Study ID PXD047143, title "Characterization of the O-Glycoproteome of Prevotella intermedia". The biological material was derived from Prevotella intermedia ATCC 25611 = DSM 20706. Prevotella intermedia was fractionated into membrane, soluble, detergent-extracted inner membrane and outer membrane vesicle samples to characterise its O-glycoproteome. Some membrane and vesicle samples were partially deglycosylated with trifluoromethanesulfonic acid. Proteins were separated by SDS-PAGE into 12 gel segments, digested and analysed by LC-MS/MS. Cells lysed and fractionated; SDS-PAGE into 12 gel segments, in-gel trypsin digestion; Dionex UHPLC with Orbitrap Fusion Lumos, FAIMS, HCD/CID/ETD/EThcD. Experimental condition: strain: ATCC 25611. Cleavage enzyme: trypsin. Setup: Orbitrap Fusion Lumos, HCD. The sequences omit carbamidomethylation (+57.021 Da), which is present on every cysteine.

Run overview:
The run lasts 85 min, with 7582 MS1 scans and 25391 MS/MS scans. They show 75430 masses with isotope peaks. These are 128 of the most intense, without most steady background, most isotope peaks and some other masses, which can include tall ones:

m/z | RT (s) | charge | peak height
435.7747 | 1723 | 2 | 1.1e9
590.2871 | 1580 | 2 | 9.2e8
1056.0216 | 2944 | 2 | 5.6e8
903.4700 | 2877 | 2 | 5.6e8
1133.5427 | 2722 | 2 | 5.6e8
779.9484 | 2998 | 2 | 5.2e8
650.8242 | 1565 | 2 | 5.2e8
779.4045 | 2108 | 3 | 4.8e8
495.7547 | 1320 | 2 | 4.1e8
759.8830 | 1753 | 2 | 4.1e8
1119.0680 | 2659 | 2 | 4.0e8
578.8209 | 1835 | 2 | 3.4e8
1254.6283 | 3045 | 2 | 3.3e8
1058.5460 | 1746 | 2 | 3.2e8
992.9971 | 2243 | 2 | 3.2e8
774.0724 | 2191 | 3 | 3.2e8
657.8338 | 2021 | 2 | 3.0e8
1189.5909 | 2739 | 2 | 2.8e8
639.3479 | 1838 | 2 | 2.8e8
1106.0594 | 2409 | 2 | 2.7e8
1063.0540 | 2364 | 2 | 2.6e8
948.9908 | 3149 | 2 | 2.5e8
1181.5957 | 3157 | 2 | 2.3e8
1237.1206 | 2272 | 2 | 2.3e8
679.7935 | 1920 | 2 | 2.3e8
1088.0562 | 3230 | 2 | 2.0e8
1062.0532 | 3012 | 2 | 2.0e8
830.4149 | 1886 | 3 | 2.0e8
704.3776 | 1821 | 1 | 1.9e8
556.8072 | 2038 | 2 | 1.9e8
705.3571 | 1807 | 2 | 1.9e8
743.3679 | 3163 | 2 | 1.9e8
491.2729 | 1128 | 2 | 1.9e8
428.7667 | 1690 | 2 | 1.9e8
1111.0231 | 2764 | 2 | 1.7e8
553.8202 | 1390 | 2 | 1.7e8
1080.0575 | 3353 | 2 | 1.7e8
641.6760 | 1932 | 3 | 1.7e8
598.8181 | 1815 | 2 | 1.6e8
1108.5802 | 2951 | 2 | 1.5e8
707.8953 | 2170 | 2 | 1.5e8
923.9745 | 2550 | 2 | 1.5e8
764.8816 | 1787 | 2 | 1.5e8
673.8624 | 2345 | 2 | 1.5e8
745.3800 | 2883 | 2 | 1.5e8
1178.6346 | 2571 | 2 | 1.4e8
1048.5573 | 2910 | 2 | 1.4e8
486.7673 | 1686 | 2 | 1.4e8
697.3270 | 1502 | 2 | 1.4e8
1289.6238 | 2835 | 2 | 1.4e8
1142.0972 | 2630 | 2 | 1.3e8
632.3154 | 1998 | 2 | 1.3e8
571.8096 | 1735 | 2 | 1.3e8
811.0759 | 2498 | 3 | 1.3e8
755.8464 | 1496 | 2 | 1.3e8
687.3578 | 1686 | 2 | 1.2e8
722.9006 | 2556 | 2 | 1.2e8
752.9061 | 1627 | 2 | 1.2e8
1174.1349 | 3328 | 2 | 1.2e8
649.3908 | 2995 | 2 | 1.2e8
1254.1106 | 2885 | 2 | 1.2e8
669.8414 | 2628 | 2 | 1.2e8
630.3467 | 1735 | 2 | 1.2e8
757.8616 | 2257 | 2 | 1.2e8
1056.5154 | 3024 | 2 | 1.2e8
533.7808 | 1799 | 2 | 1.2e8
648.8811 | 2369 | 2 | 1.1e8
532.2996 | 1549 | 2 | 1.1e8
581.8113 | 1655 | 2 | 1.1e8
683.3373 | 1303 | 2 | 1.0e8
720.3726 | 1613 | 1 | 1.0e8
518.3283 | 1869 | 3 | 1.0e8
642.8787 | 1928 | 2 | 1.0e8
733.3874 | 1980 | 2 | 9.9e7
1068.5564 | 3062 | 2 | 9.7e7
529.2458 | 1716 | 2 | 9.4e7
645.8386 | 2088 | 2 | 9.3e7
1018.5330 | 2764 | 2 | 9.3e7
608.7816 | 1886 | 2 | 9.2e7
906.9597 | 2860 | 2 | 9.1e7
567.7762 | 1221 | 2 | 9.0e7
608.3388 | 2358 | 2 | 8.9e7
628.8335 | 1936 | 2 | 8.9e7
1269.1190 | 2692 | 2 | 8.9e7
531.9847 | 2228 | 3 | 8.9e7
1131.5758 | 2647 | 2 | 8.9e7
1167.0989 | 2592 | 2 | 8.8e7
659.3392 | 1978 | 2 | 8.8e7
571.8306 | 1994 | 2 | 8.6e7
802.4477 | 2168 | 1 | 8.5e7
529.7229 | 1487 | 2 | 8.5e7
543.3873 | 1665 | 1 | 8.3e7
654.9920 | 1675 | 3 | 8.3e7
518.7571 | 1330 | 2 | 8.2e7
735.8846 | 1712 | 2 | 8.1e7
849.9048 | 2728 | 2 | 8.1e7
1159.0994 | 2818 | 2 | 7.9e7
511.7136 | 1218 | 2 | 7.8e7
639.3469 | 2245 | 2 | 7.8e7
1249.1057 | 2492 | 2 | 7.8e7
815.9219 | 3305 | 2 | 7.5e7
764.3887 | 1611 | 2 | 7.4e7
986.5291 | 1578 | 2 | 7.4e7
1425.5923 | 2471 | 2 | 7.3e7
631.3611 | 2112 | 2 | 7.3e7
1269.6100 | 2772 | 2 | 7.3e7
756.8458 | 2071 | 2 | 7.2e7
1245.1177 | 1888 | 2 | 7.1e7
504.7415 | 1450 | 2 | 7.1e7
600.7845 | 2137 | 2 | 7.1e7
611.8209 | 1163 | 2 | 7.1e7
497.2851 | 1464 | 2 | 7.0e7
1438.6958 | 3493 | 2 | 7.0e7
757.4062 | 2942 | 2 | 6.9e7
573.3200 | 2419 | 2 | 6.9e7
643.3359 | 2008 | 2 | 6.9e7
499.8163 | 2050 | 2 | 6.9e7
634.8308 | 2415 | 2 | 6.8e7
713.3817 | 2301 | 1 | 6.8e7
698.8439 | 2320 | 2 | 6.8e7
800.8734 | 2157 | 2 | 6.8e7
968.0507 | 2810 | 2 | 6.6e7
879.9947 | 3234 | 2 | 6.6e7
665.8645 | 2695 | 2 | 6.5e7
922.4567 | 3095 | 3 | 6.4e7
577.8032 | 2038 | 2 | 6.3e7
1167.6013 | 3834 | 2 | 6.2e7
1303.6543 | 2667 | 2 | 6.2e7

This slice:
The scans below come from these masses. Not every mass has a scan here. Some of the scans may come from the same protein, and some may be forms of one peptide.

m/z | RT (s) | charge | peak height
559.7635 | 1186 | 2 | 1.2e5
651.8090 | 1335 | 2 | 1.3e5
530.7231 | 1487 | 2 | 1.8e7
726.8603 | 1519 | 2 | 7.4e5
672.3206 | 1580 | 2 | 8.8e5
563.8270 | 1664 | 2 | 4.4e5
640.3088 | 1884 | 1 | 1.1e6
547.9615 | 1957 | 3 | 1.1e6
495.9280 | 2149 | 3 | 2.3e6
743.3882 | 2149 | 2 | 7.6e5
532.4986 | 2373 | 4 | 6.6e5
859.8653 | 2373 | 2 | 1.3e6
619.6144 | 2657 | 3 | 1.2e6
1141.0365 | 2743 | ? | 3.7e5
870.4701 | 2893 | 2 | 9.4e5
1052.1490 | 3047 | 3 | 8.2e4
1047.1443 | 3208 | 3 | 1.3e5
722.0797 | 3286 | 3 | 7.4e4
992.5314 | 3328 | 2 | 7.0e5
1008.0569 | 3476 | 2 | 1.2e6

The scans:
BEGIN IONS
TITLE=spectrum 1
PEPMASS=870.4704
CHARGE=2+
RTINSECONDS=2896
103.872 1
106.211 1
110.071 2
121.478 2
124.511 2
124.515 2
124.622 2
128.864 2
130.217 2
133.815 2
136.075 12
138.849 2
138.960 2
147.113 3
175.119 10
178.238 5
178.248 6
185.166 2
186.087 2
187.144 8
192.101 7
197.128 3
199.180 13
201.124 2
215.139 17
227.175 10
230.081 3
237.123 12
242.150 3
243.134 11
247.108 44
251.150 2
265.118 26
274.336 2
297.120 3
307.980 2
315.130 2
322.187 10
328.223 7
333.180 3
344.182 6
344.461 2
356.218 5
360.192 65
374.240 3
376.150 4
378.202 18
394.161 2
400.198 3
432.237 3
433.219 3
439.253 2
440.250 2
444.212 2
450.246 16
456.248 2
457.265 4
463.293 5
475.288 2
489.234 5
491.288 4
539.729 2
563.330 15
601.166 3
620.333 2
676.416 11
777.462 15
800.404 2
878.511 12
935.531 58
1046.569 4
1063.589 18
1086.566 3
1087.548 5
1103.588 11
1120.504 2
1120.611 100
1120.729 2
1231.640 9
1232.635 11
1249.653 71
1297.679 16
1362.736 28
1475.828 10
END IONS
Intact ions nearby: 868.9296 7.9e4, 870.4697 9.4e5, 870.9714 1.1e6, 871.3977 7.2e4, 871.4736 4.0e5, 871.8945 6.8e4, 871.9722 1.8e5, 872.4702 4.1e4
Proposed sequence: YTLLEGQGTTLLQFR (0.99)
Source protein: 4-alpha-glucanotransferase (CLI71_06550, A0A2A6EF23)
Fragment assignments: 175.119 -> y1; 322.187 -> y2; 450.246 -> y3; 563.330 -> y4; 676.416 -> y5; 777.462 -> y6; 878.511 -> y7; 935.531 -> y8; 1063.589 -> y9; 1120.611 -> y10; 1249.653 -> y11; 1362.736 -> y12; 1475.828 -> y13; 265.118 -> b2; 378.202 -> b3; 491.288 -> b4; 620.333 -> b5; 432.237 -> y3-H2O; 433.219 -> y3-NH3; 1046.569 -> y9-NH3; 1103.588 -> y10-NH3; 1231.640 -> y11-H2O; 1232.635 -> y11-NH3; 247.108 -> b2-H2O; 360.192 -> b3-H2O; 237.123 -> a2; 463.293 -> a4; 186.087 -> int(GQ); 187.144 -> int(TL-CO); 197.128 -> int(TL-H2O); 199.180 -> int(LL-CO); 215.139 -> int(TL); 227.175 -> int(LL); 242.150 -> int(LQ); 243.134 -> int(LE); 297.120 -> int(EGQ-H2O); 315.130 -> int(EGQ); 328.223 -> int(TLL); 356.218 -> int(LLE); 457.265 -> int(TLLE); 136.075 -> Imm-Y

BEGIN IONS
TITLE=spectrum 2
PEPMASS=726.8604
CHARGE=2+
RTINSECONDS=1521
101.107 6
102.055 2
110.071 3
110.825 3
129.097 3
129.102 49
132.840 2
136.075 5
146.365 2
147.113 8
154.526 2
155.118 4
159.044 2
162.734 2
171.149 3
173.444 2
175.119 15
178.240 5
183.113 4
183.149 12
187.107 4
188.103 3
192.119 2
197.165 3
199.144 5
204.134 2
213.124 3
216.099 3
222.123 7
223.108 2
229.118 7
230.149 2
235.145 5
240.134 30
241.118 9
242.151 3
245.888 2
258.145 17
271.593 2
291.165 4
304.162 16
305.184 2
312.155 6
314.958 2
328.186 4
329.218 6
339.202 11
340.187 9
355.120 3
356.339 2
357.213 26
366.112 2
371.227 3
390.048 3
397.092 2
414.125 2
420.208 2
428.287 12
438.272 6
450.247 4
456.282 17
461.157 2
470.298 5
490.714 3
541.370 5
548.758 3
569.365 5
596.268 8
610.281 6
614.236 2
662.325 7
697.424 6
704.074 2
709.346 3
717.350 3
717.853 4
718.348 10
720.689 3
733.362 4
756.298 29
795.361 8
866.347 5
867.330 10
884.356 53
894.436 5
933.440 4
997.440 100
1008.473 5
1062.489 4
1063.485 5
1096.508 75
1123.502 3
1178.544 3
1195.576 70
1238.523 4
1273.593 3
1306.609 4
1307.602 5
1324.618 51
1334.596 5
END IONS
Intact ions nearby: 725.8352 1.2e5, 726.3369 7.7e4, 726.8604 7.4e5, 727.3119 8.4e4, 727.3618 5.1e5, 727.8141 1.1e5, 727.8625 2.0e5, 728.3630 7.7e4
Proposed sequence: KEVVLQCYEER (0.99)
Source protein: 4-alpha-glucanotransferase (CLI71_06550, A0A2A6EF23)
Fragment assignments: 175.119 -> y1; 304.162 -> y2; 596.268 -> y4; 756.298 -> y5; 884.356 -> y6; 997.440 -> y7; 1096.508 -> y8; 548.758 -> y8++; 1195.576 -> y9; 1324.618 -> y10; 258.145 -> b2; 357.213 -> b3; 456.282 -> b4; 569.365 -> b5; 697.424 -> b6; 866.347 -> y6-H2O; 867.330 -> y6-NH3; 490.714 -> y7-NH3++; 1178.544 -> y9-NH3; 1306.609 -> y10-H2O; 1307.602 -> y10-NH3; 240.134 -> b2-H2O; 241.118 -> b2-NH3; 339.202 -> b3-H2O; 340.187 -> b3-NH3; 438.272 -> b4-H2O; 101.107 -> a1; 230.149 -> a2; 329.218 -> a3; 428.287 -> a4; 541.370 -> a5; 717.853 -> precursor-H2O++; 718.348 -> precursor-NH3++; 171.149 -> int(VV-CO); 199.144 -> int(VV); 229.118 -> int(EV); 242.151 -> int(LQ); 328.186 -> int(EVV); 102.055 -> Imm-E; 136.075 -> Imm-Y

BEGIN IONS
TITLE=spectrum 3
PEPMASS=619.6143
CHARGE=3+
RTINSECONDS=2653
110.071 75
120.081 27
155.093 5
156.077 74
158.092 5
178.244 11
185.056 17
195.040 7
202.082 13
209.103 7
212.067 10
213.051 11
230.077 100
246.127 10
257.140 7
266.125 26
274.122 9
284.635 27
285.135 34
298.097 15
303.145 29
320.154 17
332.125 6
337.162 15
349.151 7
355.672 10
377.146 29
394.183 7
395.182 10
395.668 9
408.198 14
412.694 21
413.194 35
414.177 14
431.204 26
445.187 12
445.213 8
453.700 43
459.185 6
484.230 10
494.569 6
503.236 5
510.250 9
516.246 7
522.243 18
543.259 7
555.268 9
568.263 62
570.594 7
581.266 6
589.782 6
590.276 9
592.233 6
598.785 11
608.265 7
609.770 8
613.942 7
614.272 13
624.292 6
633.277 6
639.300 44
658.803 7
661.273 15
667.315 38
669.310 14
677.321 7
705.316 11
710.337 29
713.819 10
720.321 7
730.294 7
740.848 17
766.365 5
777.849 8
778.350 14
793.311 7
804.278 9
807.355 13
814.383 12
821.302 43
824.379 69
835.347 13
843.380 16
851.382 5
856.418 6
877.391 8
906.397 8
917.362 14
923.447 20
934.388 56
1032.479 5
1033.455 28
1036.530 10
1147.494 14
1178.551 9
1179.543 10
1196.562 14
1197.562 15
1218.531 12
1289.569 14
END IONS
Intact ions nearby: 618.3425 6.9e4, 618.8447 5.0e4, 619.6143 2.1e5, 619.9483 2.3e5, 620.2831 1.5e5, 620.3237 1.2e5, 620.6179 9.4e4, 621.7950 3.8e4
Proposed sequence: DNFFHCLVNAAHQFH (0.99)
Source protein: 4-alpha-glucanotransferase (CLI71_06550, A0A2A6EF23)
Fragment assignments: 156.077 -> y1; 303.145 -> y2; 431.204 -> y3; 568.263 -> y4; 284.635 -> y4++; 639.300 -> y5; 320.154 -> y5++; 710.337 -> y6; 355.672 -> y6++; 824.379 -> y7; 412.694 -> y7++; 923.447 -> y8; 1036.530 -> y9; 1196.562 -> y10; 598.785 -> y10++; 667.315 -> y11++; 740.848 -> y12++; 814.383 -> y13++; 543.259 -> y13+++; 230.077 -> b2; 377.146 -> b3; 661.273 -> b5; 821.302 -> b6; 934.388 -> b7; 1033.455 -> b8; 1147.494 -> b9; 1218.531 -> b10; 609.770 -> b10++; 1289.569 -> b11; 713.819 -> b12++; 777.849 -> b13++; 851.382 -> b14++; 285.135 -> y2-H2O; 413.194 -> y3-H2O; 414.177 -> y3-NH3; 807.355 -> y7-NH3; 1179.543 -> y10-NH3; 590.276 -> y10-NH3++; 658.803 -> y11-NH3++; 212.067 -> b2-H2O; 213.051 -> b2-NH3; 804.278 -> b6-NH3; 917.362 -> b7-NH3; 459.185 -> b7-NH3++; 202.082 -> a2; 349.151 -> a3; 633.277 -> a5; 793.311 -> a6; 906.397 -> a7; 613.942 -> precursor-NH3+++; 209.103 -> int(AH); 246.127 -> int(CL-CO); 266.125 -> int(HQ); 274.122 -> int(CL); 298.097 -> int(HC); 337.162 -> int(AHQ); 394.183 -> int(NAAH); 408.198 -> int(AAHQ); 484.230 -> int(AHQF); 510.250 -> int(HCLV); 592.233 -> int(FFHC); 110.071 -> Imm-H; 120.081 -> Imm-F; 614.272 -> precursor-NH3+++ M+1; 778.350 -> b13++ M+1; 1197.562 -> y10 M+1

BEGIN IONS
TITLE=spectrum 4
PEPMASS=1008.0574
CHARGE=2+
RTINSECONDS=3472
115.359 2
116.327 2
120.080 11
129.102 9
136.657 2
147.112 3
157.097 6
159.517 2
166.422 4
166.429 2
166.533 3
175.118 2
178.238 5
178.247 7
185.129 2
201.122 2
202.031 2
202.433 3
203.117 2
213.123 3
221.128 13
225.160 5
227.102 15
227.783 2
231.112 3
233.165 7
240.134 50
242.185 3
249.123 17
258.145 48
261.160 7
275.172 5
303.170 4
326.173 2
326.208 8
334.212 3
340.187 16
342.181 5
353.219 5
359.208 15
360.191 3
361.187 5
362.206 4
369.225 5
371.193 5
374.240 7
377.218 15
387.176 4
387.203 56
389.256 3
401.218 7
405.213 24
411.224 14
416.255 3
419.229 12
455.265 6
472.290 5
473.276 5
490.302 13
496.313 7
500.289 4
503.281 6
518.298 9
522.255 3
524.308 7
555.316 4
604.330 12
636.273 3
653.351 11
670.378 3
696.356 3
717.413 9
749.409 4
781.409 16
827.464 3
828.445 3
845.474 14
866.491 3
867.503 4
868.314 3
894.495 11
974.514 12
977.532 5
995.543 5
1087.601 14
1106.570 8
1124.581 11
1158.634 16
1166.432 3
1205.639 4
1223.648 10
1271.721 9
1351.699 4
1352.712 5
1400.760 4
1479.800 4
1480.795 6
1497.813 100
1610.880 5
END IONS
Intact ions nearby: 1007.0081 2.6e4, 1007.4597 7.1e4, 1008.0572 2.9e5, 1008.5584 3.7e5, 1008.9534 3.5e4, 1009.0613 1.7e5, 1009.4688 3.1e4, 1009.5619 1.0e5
Proposed sequence: GVTFIPELALEQLTEVQK (0.99)
Source protein: DNA-binding transcriptional regulator OxyR (CTM46_05320, A0A2D3LK52)
Fragment assignments: 147.112 -> y1; 275.172 -> y2; 374.240 -> y3; 503.281 -> y4; 604.330 -> y5; 717.413 -> y6; 845.474 -> y7; 974.514 -> y8; 1087.601 -> y9; 1158.634 -> y10; 1271.721 -> y11; 1400.760 -> y12; 1497.813 -> y13; 749.409 -> y13++; 157.097 -> b2; 258.145 -> b3; 405.213 -> b4; 518.298 -> b5; 827.464 -> y7-H2O; 828.445 -> y7-NH3; 1479.800 -> y13-H2O; 1480.795 -> y13-NH3; 240.134 -> b3-H2O; 387.203 -> b4-H2O; 500.289 -> b5-H2O; 129.102 -> a2; 377.218 -> a4; 490.302 -> a5; 185.129 -> int(LA); 201.122 -> int(VT); 221.128 -> int(TF-CO); 227.102 -> int(PE); 231.112 -> int(TF-H2O); 233.165 -> int(FI-CO); 249.123 -> int(TF); 261.160 -> int(FI); 340.187 -> int(IPE); 362.206 -> int(TFI); 371.193 -> int(LEQ); 411.224 -> int(PELA); 524.308 -> int(PELAL); 653.351 -> int(PELALE); 120.080 -> Imm-F

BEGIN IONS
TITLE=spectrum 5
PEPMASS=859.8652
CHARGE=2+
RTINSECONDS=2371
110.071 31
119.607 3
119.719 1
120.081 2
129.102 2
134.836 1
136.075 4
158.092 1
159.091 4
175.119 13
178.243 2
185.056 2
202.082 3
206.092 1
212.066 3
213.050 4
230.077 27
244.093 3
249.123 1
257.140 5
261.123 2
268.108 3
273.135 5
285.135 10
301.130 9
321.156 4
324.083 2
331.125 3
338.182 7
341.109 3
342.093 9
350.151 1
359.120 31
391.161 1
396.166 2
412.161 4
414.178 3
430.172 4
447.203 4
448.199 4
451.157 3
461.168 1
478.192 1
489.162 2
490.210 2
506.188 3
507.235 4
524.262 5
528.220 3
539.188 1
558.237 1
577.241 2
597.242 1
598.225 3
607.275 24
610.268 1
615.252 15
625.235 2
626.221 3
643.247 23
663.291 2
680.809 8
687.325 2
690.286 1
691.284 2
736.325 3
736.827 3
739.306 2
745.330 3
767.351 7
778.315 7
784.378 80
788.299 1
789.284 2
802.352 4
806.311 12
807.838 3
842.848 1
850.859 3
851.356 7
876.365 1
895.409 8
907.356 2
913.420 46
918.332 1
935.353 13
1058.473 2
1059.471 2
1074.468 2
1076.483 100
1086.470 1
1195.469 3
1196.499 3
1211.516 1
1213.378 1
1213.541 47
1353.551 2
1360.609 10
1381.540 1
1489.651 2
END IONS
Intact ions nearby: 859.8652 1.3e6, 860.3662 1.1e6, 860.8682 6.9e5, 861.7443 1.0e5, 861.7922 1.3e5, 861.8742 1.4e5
Proposed sequence: DNEFHYEPYWYR (0.99)
Source protein: 4-alpha-glucanotransferase (CLI71_06550, A0A2A6EF23)
Fragment assignments: 175.119 -> y1; 338.182 -> y2; 524.262 -> y3; 687.325 -> y4; 784.378 -> y5; 913.420 -> y6; 1076.483 -> y7; 1213.541 -> y8; 607.275 -> y8++; 1360.609 -> y9; 680.809 -> y9++; 1489.651 -> y10; 745.330 -> y10++; 802.352 -> y11++; 230.077 -> b2; 359.120 -> b3; 506.188 -> b4; 643.247 -> b5; 806.311 -> b6; 935.353 -> b7; 1195.469 -> b9; 1381.540 -> b10; 691.284 -> b10++; 158.092 -> y1-NH3; 321.156 -> y2-NH3; 507.235 -> y3-NH3; 767.351 -> y5-NH3; 895.409 -> y6-H2O; 1058.473 -> y7-H2O; 736.325 -> y10-H2O++; 212.066 -> b2-H2O; 213.050 -> b2-NH3; 341.109 -> b3-H2O; 342.093 -> b3-NH3; 489.162 -> b4-NH3; 625.235 -> b5-H2O; 626.221 -> b5-NH3; 788.299 -> b6-H2O; 789.284 -> b6-NH3; 918.332 -> b7-NH3; 202.082 -> a2; 331.125 -> a3; 478.192 -> a4; 615.252 -> a5; 778.315 -> a6; 907.356 -> a7; 1353.551 -> a10; 850.859 -> precursor-H2O++; 851.356 -> precursor-NH3++; 244.093 -> int(NE); 257.140 -> int(FH-CO); 261.123 -> int(PY); 273.135 -> int(HY-CO); 285.135 -> int(FH); 301.130 -> int(HY); 350.151 -> int(YW); 391.161 -> int(NEF); 396.166 -> int(EFH-H2O); 412.161 -> int(HYE-H2O); 414.178 -> int(EFH); 430.172 -> int(HYE); 447.203 -> int(PYW); 448.199 -> int(FHY); 528.220 -> int(NEFH); 577.241 -> int(EFHY); 610.268 -> int(PYWY); 110.071 -> Imm-H; 120.081 -> Imm-F; 136.075 -> Imm-Y; 159.091 -> Imm-W; 736.827 -> y10-H2O++ M+1; 1059.471 -> y7-H2O M+1

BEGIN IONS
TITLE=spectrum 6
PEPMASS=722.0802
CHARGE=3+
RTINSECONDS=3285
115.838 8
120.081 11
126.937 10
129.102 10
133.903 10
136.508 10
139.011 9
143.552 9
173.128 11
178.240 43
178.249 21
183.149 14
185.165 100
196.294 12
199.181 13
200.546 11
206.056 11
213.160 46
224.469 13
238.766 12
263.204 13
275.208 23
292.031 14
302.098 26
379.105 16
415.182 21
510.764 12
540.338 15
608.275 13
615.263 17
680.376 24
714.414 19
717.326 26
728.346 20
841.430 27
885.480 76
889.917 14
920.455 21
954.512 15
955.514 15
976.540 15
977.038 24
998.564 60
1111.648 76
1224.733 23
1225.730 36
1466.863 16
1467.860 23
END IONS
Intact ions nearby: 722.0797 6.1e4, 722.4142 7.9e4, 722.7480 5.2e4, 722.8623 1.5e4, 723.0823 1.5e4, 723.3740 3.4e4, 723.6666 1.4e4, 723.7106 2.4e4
Proposed sequence: VLADDIAELILIGNPDNIKK (0.90)
Source protein: Phosphate acetyltransferase (pta, A0A2A6EL80)
Fragment assignments: 275.208 -> y2; 714.414 -> y6; 885.480 -> y8; 998.564 -> y9; 1111.648 -> y10; 1224.733 -> y11; 1466.863 -> y13; 976.540 -> y18++; 213.160 -> b2; 129.102 -> y1-H2O; 185.165 -> a2; 302.098 -> int(ADD); 415.182 -> int(LADD); 977.038 -> y18++ M+1; 1467.860 -> y13 M+1

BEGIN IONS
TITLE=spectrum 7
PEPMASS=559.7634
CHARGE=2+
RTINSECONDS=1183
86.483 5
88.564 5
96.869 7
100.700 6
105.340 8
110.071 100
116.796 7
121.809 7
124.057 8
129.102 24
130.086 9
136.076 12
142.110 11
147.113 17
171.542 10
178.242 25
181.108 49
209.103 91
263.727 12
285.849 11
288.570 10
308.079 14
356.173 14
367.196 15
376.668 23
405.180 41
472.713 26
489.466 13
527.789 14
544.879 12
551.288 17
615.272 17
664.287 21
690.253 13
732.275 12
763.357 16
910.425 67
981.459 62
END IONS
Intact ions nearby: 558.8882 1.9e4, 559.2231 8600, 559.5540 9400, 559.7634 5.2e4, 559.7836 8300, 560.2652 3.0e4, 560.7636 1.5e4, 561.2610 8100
Proposed sequence: HAFVCHGYK (0.99)
Source protein: Peptidase (CTM50_07805, A0A246EVP6)
Fragment assignments: 147.113 -> y1; 367.196 -> y3; 664.287 -> y5; 763.357 -> y6; 910.425 -> y7; 981.459 -> y8; 209.103 -> b2; 356.173 -> b3; 615.272 -> b5; 376.668 -> b6++; 405.180 -> b7++; 129.102 -> y1-H2O; 130.086 -> y1-NH3; 181.108 -> a2; 110.071 -> Imm-H; 136.076 -> Imm-Y

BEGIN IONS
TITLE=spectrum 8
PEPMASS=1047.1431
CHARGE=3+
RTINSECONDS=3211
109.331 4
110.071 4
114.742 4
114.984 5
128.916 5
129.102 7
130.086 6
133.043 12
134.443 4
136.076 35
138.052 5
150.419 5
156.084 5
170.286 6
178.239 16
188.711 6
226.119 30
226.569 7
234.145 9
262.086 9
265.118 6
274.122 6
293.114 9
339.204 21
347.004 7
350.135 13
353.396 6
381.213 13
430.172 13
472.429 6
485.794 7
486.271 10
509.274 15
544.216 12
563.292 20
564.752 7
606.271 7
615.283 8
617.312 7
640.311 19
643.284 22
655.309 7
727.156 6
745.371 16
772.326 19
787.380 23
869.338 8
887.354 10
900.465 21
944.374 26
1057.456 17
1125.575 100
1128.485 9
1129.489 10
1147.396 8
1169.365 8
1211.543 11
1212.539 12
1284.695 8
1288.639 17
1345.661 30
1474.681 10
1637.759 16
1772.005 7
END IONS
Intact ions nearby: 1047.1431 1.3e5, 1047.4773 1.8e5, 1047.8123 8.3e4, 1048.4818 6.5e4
Proposed sequence: EYHNVEN[Deamidated]GIATCLYEGYPQLFMQFSK (0.99)
Source protein: 4-alpha-glucanotransferase (CLI71_06550, A0A2A6EF23)
Fragment assignments: 234.145 -> y2; 381.213 -> y3; 509.274 -> y4; 640.311 -> y5; 787.380 -> y6; 900.465 -> y7; 1125.575 -> y9; 563.292 -> y9++; 1288.639 -> y10; 1345.661 -> y11; 1637.759 -> y13; 293.114 -> b2; 430.172 -> b3; 544.216 -> b4; 643.284 -> b5; 772.326 -> b6; 887.354 -> b7; 944.374 -> b8; 1057.456 -> b9; 564.752 -> b10++; 129.102 -> y1-H2O; 130.086 -> y1-NH3; 869.338 -> b7-H2O; 1211.543 -> b11-H2O; 606.271 -> b11-H2O++; 265.118 -> a2; 226.119 -> int(PQ); 262.086 -> int(TC); 274.122 -> int(CL); 339.204 -> int(PQL); 350.135 -> int(YEG); 486.271 -> int(PQLF); 617.312 -> int(PQLFM); 745.371 -> int(PQLFMQ); 110.071 -> Imm-H; 133.043 -> Imm-C(cam); 136.076 -> Imm-Y; 1212.539 -> b11-H2O M+1

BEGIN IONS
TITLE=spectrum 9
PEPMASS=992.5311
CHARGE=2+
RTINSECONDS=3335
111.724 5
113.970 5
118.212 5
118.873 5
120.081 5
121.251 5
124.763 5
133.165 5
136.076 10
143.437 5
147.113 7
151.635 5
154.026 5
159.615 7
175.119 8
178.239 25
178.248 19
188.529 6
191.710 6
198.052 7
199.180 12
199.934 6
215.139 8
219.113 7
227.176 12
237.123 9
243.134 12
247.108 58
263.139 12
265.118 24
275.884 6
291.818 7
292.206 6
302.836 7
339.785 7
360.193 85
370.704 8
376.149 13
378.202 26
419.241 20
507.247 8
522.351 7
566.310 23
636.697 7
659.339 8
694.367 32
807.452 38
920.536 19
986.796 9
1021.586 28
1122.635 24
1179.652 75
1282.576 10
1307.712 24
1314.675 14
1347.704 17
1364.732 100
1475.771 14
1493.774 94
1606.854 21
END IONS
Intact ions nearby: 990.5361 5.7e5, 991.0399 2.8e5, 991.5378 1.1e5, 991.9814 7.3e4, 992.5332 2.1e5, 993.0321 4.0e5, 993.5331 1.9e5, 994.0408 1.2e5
Compared with scan 1, the neutral mass is about 244.12 Da heavier. Shared peaks include that scan's b2 and b3. Moved by the same mass: that scan's y1 to 419.241 (y3 here), y2 to 566.310 (y4 here), y3 to 694.367 (y5 here), y4 to 807.452 (y6 here), y5 to 920.536 (y7 here).
Proposed sequence: YTLLEGQGTTLLQFRPF (0.99)
Source protein: 4-alpha-glucanotransferase (CLI71_06550, A0A2A6EF23)
Fragment assignments: 263.139 -> y2; 419.241 -> y3; 566.310 -> y4; 694.367 -> y5; 807.452 -> y6; 920.536 -> y7; 1021.586 -> y8; 1122.635 -> y9; 1179.652 -> y10; 1307.712 -> y11; 1364.732 -> y12; 1493.774 -> y13; 1606.854 -> y14; 265.118 -> b2; 378.202 -> b3; 1347.704 -> y12-NH3; 1475.771 -> y13-H2O; 247.108 -> b2-H2O; 360.193 -> b3-H2O; 659.339 -> b6-H2O; 237.123 -> a2; 199.180 -> int(LL-CO); 215.139 -> int(TL); 227.176 -> int(LL); 243.134 -> int(LE); 120.081 -> Imm-F; 136.076 -> Imm-Y

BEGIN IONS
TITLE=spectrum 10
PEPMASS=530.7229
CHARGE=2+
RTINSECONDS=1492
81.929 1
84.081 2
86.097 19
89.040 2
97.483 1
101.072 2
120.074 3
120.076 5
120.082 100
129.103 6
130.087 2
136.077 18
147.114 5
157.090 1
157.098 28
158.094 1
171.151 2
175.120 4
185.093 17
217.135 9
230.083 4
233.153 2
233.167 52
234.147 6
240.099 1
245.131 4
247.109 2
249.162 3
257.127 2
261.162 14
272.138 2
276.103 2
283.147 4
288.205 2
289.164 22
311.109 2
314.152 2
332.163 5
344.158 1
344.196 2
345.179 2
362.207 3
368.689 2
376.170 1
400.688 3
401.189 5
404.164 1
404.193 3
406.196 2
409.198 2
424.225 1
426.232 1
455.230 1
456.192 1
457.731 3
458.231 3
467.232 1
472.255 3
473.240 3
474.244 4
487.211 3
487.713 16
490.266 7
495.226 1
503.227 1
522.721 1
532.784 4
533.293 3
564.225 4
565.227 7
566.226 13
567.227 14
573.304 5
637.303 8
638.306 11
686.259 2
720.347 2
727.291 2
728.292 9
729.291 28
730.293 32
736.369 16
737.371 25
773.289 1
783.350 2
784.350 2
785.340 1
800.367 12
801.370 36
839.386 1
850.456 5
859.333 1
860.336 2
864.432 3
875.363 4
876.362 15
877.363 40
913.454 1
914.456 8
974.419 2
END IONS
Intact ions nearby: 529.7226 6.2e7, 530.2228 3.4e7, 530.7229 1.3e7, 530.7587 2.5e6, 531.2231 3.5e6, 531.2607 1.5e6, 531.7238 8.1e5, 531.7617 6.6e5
Proposed sequence: not identified

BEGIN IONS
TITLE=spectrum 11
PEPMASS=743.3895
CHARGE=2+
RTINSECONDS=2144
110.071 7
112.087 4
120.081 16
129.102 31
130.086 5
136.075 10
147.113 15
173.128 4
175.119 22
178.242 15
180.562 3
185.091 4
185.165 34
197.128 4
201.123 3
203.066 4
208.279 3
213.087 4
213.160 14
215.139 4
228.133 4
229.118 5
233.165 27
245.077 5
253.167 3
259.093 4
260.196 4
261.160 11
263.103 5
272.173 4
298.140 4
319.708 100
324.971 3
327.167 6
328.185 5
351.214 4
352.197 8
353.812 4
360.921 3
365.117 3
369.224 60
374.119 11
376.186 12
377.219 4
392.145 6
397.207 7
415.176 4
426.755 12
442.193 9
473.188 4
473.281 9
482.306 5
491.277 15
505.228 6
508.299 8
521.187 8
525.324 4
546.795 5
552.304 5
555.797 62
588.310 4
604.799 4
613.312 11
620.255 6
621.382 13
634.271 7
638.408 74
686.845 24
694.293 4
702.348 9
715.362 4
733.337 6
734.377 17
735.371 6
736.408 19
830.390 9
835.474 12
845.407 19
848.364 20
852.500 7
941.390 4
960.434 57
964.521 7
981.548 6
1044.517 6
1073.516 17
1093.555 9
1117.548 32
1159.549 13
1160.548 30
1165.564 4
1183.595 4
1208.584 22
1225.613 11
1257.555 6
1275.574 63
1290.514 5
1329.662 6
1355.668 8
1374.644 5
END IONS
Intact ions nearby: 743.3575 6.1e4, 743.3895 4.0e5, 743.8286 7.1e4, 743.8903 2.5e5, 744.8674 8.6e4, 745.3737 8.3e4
Proposed sequence: IFDEEVDLRPPR (0.99)
Source protein: 4-alpha-glucanotransferase (CLI71_06550, A0A2A6EF23)
Fragment assignments: 175.119 -> y1; 272.173 -> y2; 369.224 -> y3; 525.324 -> y4; 638.408 -> y5; 377.219 -> y6++; 852.500 -> y7; 426.755 -> y7++; 981.548 -> y8; 491.277 -> y8++; 555.797 -> y9++; 1225.613 -> y10; 613.312 -> y10++; 686.845 -> y11++; 261.160 -> b2; 376.186 -> b3; 505.228 -> b4; 634.271 -> b5; 733.337 -> b6; 848.364 -> b7; 1117.548 -> b9; 351.214 -> y3-H2O; 352.197 -> y3-NH3; 508.299 -> y4-NH3; 621.382 -> y5-NH3; 736.408 -> y6-NH3; 835.474 -> y7-NH3; 964.521 -> y8-NH3; 1093.555 -> y9-NH3; 546.795 -> y9-H2O++; 1208.584 -> y10-NH3; 604.799 -> y10-NH3++; 1355.668 -> y11-NH3; 233.165 -> a2; 734.377 -> precursor-H2O++; 201.123 -> int(EV-CO); 229.118 -> int(EV); 245.077 -> int(DE); 259.093 -> int(EE); 263.103 -> int(FD); 328.185 -> int(VDL); 374.119 -> int(DEE); 392.145 -> int(FDE); 473.188 -> int(DEEV); 521.187 -> int(FDEE); 112.087 -> Imm-R-NH3; 120.081 -> Imm-F

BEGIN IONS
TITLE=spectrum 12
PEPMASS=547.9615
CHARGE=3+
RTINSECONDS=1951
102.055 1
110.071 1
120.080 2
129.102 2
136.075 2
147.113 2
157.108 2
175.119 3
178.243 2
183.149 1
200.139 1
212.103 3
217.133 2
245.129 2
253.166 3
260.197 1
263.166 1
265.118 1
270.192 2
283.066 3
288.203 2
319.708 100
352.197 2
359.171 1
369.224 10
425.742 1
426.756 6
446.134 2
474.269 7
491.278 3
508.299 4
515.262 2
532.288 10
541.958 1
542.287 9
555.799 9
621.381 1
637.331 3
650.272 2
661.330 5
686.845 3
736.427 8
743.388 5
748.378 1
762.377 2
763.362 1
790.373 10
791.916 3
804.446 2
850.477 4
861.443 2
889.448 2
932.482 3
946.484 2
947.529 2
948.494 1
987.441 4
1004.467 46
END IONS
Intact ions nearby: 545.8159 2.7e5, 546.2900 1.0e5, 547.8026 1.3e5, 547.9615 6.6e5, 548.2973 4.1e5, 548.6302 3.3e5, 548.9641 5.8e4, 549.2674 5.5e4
Compared with scan 11, the neutral mass is about 156.10 Da heavier. Recurring here: scan 11's y1, y3, y7++, y8++, y9++ and y11++. Moved by the same mass: that scan's b3 to 532.288 (b4 here), b4 to 661.330 (b5 here), b5 to 790.373 (b6 here), b6 to 889.448 (b7 here), b7 to 1004.467 (b8 here).
Proposed sequence: RIFDEEVDLRPPR (0.99)
Source protein: 4-alpha-glucanotransferase (CLI71_06550, A0A2A6EF23)
Fragment assignments: 175.119 -> y1; 369.224 -> y3; 263.166 -> y4++; 319.708 -> y5++; 426.756 -> y7++; 491.278 -> y8++; 555.799 -> y9++; 686.845 -> y11++; 743.388 -> y12++; 270.192 -> b2; 532.288 -> b4; 661.330 -> b5; 790.373 -> b6; 889.448 -> b7; 1004.467 -> b8; 637.331 -> b10++; 157.108 -> y1-H2O; 352.197 -> y3-NH3; 508.299 -> y4-NH3; 621.381 -> y5-NH3; 253.166 -> b2-NH3; 515.262 -> b4-NH3; 987.441 -> b8-NH3; 762.377 -> a6; 861.443 -> a7; 541.958 -> precursor-H2O+++; 542.287 -> precursor-NH3+++; 102.055 -> Imm-E; 120.080 -> Imm-F

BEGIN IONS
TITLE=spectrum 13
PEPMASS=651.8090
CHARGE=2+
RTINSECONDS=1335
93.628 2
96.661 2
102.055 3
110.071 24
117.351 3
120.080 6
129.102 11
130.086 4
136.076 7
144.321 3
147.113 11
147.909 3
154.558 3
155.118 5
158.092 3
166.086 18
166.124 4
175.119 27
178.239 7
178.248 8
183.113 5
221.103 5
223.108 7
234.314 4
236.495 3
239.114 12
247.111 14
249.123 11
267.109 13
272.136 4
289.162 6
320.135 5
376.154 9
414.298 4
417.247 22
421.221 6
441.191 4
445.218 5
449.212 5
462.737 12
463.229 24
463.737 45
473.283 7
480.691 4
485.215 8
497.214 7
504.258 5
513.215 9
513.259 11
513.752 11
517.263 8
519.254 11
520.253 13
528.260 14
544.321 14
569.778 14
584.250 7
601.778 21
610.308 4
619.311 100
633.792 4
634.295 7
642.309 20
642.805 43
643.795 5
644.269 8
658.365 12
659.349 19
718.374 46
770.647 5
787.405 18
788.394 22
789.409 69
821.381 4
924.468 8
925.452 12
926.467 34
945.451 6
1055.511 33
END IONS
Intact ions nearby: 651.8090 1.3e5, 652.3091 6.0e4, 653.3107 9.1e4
Proposed sequence: EFTHEN[Deamidated]AAINR (0.99)
Source protein: 4-alpha-glucanotransferase (CLI71_06550, A0A2A6EF23)
Fragment assignments: 175.119 -> y1; 289.162 -> y2; 473.283 -> y4; 544.321 -> y5; 659.349 -> y6; 788.394 -> y7; 925.452 -> y8; 463.229 -> y8++; 513.752 -> y9++; 644.269 -> b5; 158.092 -> y1-NH3; 272.136 -> y2-NH3; 497.214 -> b4-H2O; 102.055 -> a1; 249.123 -> a2; 642.805 -> precursor-H2O++; 110.071 -> Imm-H; 120.080 -> Imm-F

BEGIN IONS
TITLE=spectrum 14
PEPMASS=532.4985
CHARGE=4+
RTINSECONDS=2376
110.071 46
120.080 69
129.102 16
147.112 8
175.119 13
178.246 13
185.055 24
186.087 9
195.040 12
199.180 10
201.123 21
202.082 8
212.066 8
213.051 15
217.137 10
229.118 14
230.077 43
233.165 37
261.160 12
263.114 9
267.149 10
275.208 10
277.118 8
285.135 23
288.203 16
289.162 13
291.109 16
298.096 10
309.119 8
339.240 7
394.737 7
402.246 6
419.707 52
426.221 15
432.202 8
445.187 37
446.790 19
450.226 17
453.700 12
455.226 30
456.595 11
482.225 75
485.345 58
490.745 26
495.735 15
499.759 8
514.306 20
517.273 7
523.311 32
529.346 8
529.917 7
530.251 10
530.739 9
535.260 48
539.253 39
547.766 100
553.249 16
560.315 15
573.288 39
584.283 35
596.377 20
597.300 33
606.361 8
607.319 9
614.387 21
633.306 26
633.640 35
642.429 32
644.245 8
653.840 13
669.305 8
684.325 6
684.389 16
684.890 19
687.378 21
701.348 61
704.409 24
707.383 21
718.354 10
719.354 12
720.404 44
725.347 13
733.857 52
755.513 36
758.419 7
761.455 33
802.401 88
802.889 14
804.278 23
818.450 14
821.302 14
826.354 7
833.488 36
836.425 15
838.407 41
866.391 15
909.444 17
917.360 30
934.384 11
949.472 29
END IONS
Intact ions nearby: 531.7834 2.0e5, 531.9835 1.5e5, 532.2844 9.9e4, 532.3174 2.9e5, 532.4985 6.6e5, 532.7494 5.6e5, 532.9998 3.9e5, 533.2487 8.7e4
Against scan 3, this peptide measures about 270.14 Da heavier. Shared peaks include that scan's b2, b6 and b7. Shifted by that mass, divided by the ion's charge: that scan's y1 to 426.221 (y3 here), y2 to 573.288 (y4 here), y3 to 701.348 (y5 here), y4 to 838.407 (y6 here), y4++ to 419.707 (y6++ here).
Proposed sequence: DNFFHCLVNAAHQFHNR (0.99)
Source protein: 4-alpha-glucanotransferase (CLI71_06550, A0A2A6EF23)
Fragment assignments: 175.119 -> y1; 289.162 -> y2; 426.221 -> y3; 573.288 -> y4; 701.348 -> y5; 838.407 -> y6; 419.707 -> y6++; 909.444 -> y7; 455.226 -> y7++; 490.745 -> y8++; 547.766 -> y9++; 597.300 -> y10++; 653.840 -> y11++; 733.857 -> y12++; 535.260 -> y13+++; 584.283 -> y14+++; 633.306 -> y15+++; 230.077 -> b2; 821.302 -> b6; 934.384 -> b7; 684.325 -> y5-NH3; 539.253 -> y9-NH3++; 725.347 -> y12-NH3++; 212.066 -> b2-H2O; 213.051 -> b2-NH3; 644.245 -> b5-NH3; 804.278 -> b6-NH3; 917.360 -> b7-NH3; 202.082 -> a2; 186.087 -> int(NA); 285.135 -> int(FH); 298.096 -> int(HC); 432.202 -> int(FFH); 110.071 -> Imm-H; 120.080 -> Imm-F; 633.640 -> y15+++ M+1
Likely co-fragmented peptide: LLHELNLFEPIKK/3 at m/z 531.98, with 147.112 -> y1; 275.208 -> y2; 485.345 -> y4; 606.361 -> b5; 614.387 -> y5; 720.404 -> b6; 761.455 -> y6; 833.488 -> b7

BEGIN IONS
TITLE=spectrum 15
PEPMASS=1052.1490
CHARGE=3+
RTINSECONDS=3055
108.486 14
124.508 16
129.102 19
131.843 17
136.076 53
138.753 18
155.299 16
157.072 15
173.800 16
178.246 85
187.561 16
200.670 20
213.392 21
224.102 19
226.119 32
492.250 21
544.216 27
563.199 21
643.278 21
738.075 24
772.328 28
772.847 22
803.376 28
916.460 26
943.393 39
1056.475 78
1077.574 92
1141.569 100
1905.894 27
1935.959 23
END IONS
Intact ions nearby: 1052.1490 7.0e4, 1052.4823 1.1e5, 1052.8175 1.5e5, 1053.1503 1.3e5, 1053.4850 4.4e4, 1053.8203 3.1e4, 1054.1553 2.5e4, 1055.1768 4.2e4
Compared with scan 8, this peptide measures about 15.02 Da heavier. Recurring here: scan 8's b4, b5 and b6.
Proposed sequence: EYHNVENGIATCLYEGYPQLFM[Oxidation]QFSK (0.90)
Source protein: 4-alpha-glucanotransferase (CLI71_06550, A0A2A6EF23)
Fragment assignments: 803.376 -> y6; 916.460 -> y7; 1141.569 -> y9; 544.216 -> b4; 643.278 -> b5; 772.328 -> b6; 943.393 -> b8; 1056.475 -> b9; 129.102 -> y1-H2O; 492.250 -> y4-NH3; 1077.574 -> y9-CH4SO; 226.119 -> int(PQ); 136.076 -> Imm-Y

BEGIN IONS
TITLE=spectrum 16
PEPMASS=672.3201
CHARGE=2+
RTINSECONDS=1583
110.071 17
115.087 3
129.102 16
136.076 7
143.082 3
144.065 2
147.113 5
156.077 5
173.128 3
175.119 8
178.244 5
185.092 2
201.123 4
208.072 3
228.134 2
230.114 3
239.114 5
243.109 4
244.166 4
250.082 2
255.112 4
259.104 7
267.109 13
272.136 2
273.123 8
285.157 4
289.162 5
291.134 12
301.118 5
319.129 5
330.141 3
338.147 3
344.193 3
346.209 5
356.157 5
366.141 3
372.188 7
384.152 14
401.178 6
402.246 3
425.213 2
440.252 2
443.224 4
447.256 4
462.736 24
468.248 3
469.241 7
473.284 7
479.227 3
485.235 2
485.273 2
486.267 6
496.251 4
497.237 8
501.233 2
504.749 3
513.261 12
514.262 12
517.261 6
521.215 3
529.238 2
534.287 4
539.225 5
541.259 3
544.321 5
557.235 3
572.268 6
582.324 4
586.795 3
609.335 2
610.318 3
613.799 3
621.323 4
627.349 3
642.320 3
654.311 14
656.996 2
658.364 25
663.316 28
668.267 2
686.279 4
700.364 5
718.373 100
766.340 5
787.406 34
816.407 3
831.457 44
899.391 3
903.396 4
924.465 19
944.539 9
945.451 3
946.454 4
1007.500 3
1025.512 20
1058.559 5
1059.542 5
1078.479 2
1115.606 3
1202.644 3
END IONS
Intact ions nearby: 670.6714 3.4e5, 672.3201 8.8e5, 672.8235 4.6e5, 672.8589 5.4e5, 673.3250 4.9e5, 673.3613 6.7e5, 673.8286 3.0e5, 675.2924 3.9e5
Relative to scan 13, this peptide measures about 41.02 Da heavier. Shared peaks include scan 13's y1, y2, y4 and y5.
Proposed sequence: [Acetyl]-EFTHENAAINR (0.85); alternatively another sequence or form (0.15)
Source protein: 4-alpha-glucanotransferase (CLI71_06550, A0A2A6EF23)
Fragment assignments: 175.119 -> y1; 289.162 -> y2; 402.246 -> y3; 473.284 -> y4; 544.321 -> y5; 658.364 -> y6; 787.406 -> y7; 924.465 -> y8; 462.736 -> y8++; 1025.512 -> y9; 513.261 -> y9++; 586.795 -> y10++; 319.129 -> b2; 557.235 -> b4; 686.279 -> b5; 272.136 -> y2-NH3; 1007.500 -> y9-H2O; 504.749 -> y9-NH3++; 301.118 -> b2-H2O; 539.225 -> b4-H2O; 668.267 -> b5-H2O; 144.065 -> a1; 291.134 -> a2; 529.238 -> a4; 663.316 -> precursor-H2O++; 110.071 -> Imm-H

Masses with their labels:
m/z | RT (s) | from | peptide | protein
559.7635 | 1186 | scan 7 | HAFVCHGYK | Peptidase (A0A246EVP6)
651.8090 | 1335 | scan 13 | EFTHEN[Deamidated]AAINR | 4-alpha-glucanotransferase (A0A2A6EF23)
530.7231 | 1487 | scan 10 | unknown | -
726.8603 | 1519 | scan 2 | KEVVLQCYEER | 4-alpha-glucanotransferase (A0A2A6EF23)
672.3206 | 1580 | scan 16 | [Acetyl]-EFTHENAAINR | 4-alpha-glucanotransferase (A0A2A6EF23)
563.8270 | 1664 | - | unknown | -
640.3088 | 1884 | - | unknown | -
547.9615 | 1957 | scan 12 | RIFDEEVDLRPPR | 4-alpha-glucanotransferase (A0A2A6EF23)
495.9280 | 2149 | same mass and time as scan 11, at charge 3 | IFDEEVDLRPPR | 4-alpha-glucanotransferase (A0A2A6EF23)
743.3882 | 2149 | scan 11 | IFDEEVDLRPPR | 4-alpha-glucanotransferase (A0A2A6EF23)
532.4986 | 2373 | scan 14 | DNFFHCLVNAAHQFHNR | 4-alpha-glucanotransferase (A0A2A6EF23)
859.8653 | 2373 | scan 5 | DNEFHYEPYWYR | 4-alpha-glucanotransferase (A0A2A6EF23)
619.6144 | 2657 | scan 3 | DNFFHCLVNAAHQFH | 4-alpha-glucanotransferase (A0A2A6EF23)
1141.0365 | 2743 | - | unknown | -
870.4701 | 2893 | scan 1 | YTLLEGQGTTLLQFR | 4-alpha-glucanotransferase (A0A2A6EF23)
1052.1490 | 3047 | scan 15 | EYHNVENGIATCLYEGYPQLFM[Oxidation]QFSK | 4-alpha-glucanotransferase (A0A2A6EF23)
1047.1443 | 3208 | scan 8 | EYHNVEN[Deamidated]GIATCLYEGYPQLFMQFSK | 4-alpha-glucanotransferase (A0A2A6EF23)
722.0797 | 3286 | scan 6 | VLADDIAELILIGNPDNIKK | pta
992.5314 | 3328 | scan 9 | YTLLEGQGTTLLQFRPF | 4-alpha-glucanotransferase (A0A2A6EF23)
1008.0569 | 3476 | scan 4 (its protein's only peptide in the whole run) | GVTFIPELALEQLTEVQK | DNA-binding transcriptional regulator OxyR (A0A2D3LK52) (rests on one peptide)

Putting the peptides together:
- Scans 1, 2, 3, 5, 8, 9, 11, 12, 13, 14, 15 and 16: 10 peptides of 4-alpha-glucanotransferase (CLI71_06550, A0A2A6EF23). These scans cover residues 119-129, 134-150, 158-206 and 256-285 of its 647 residues.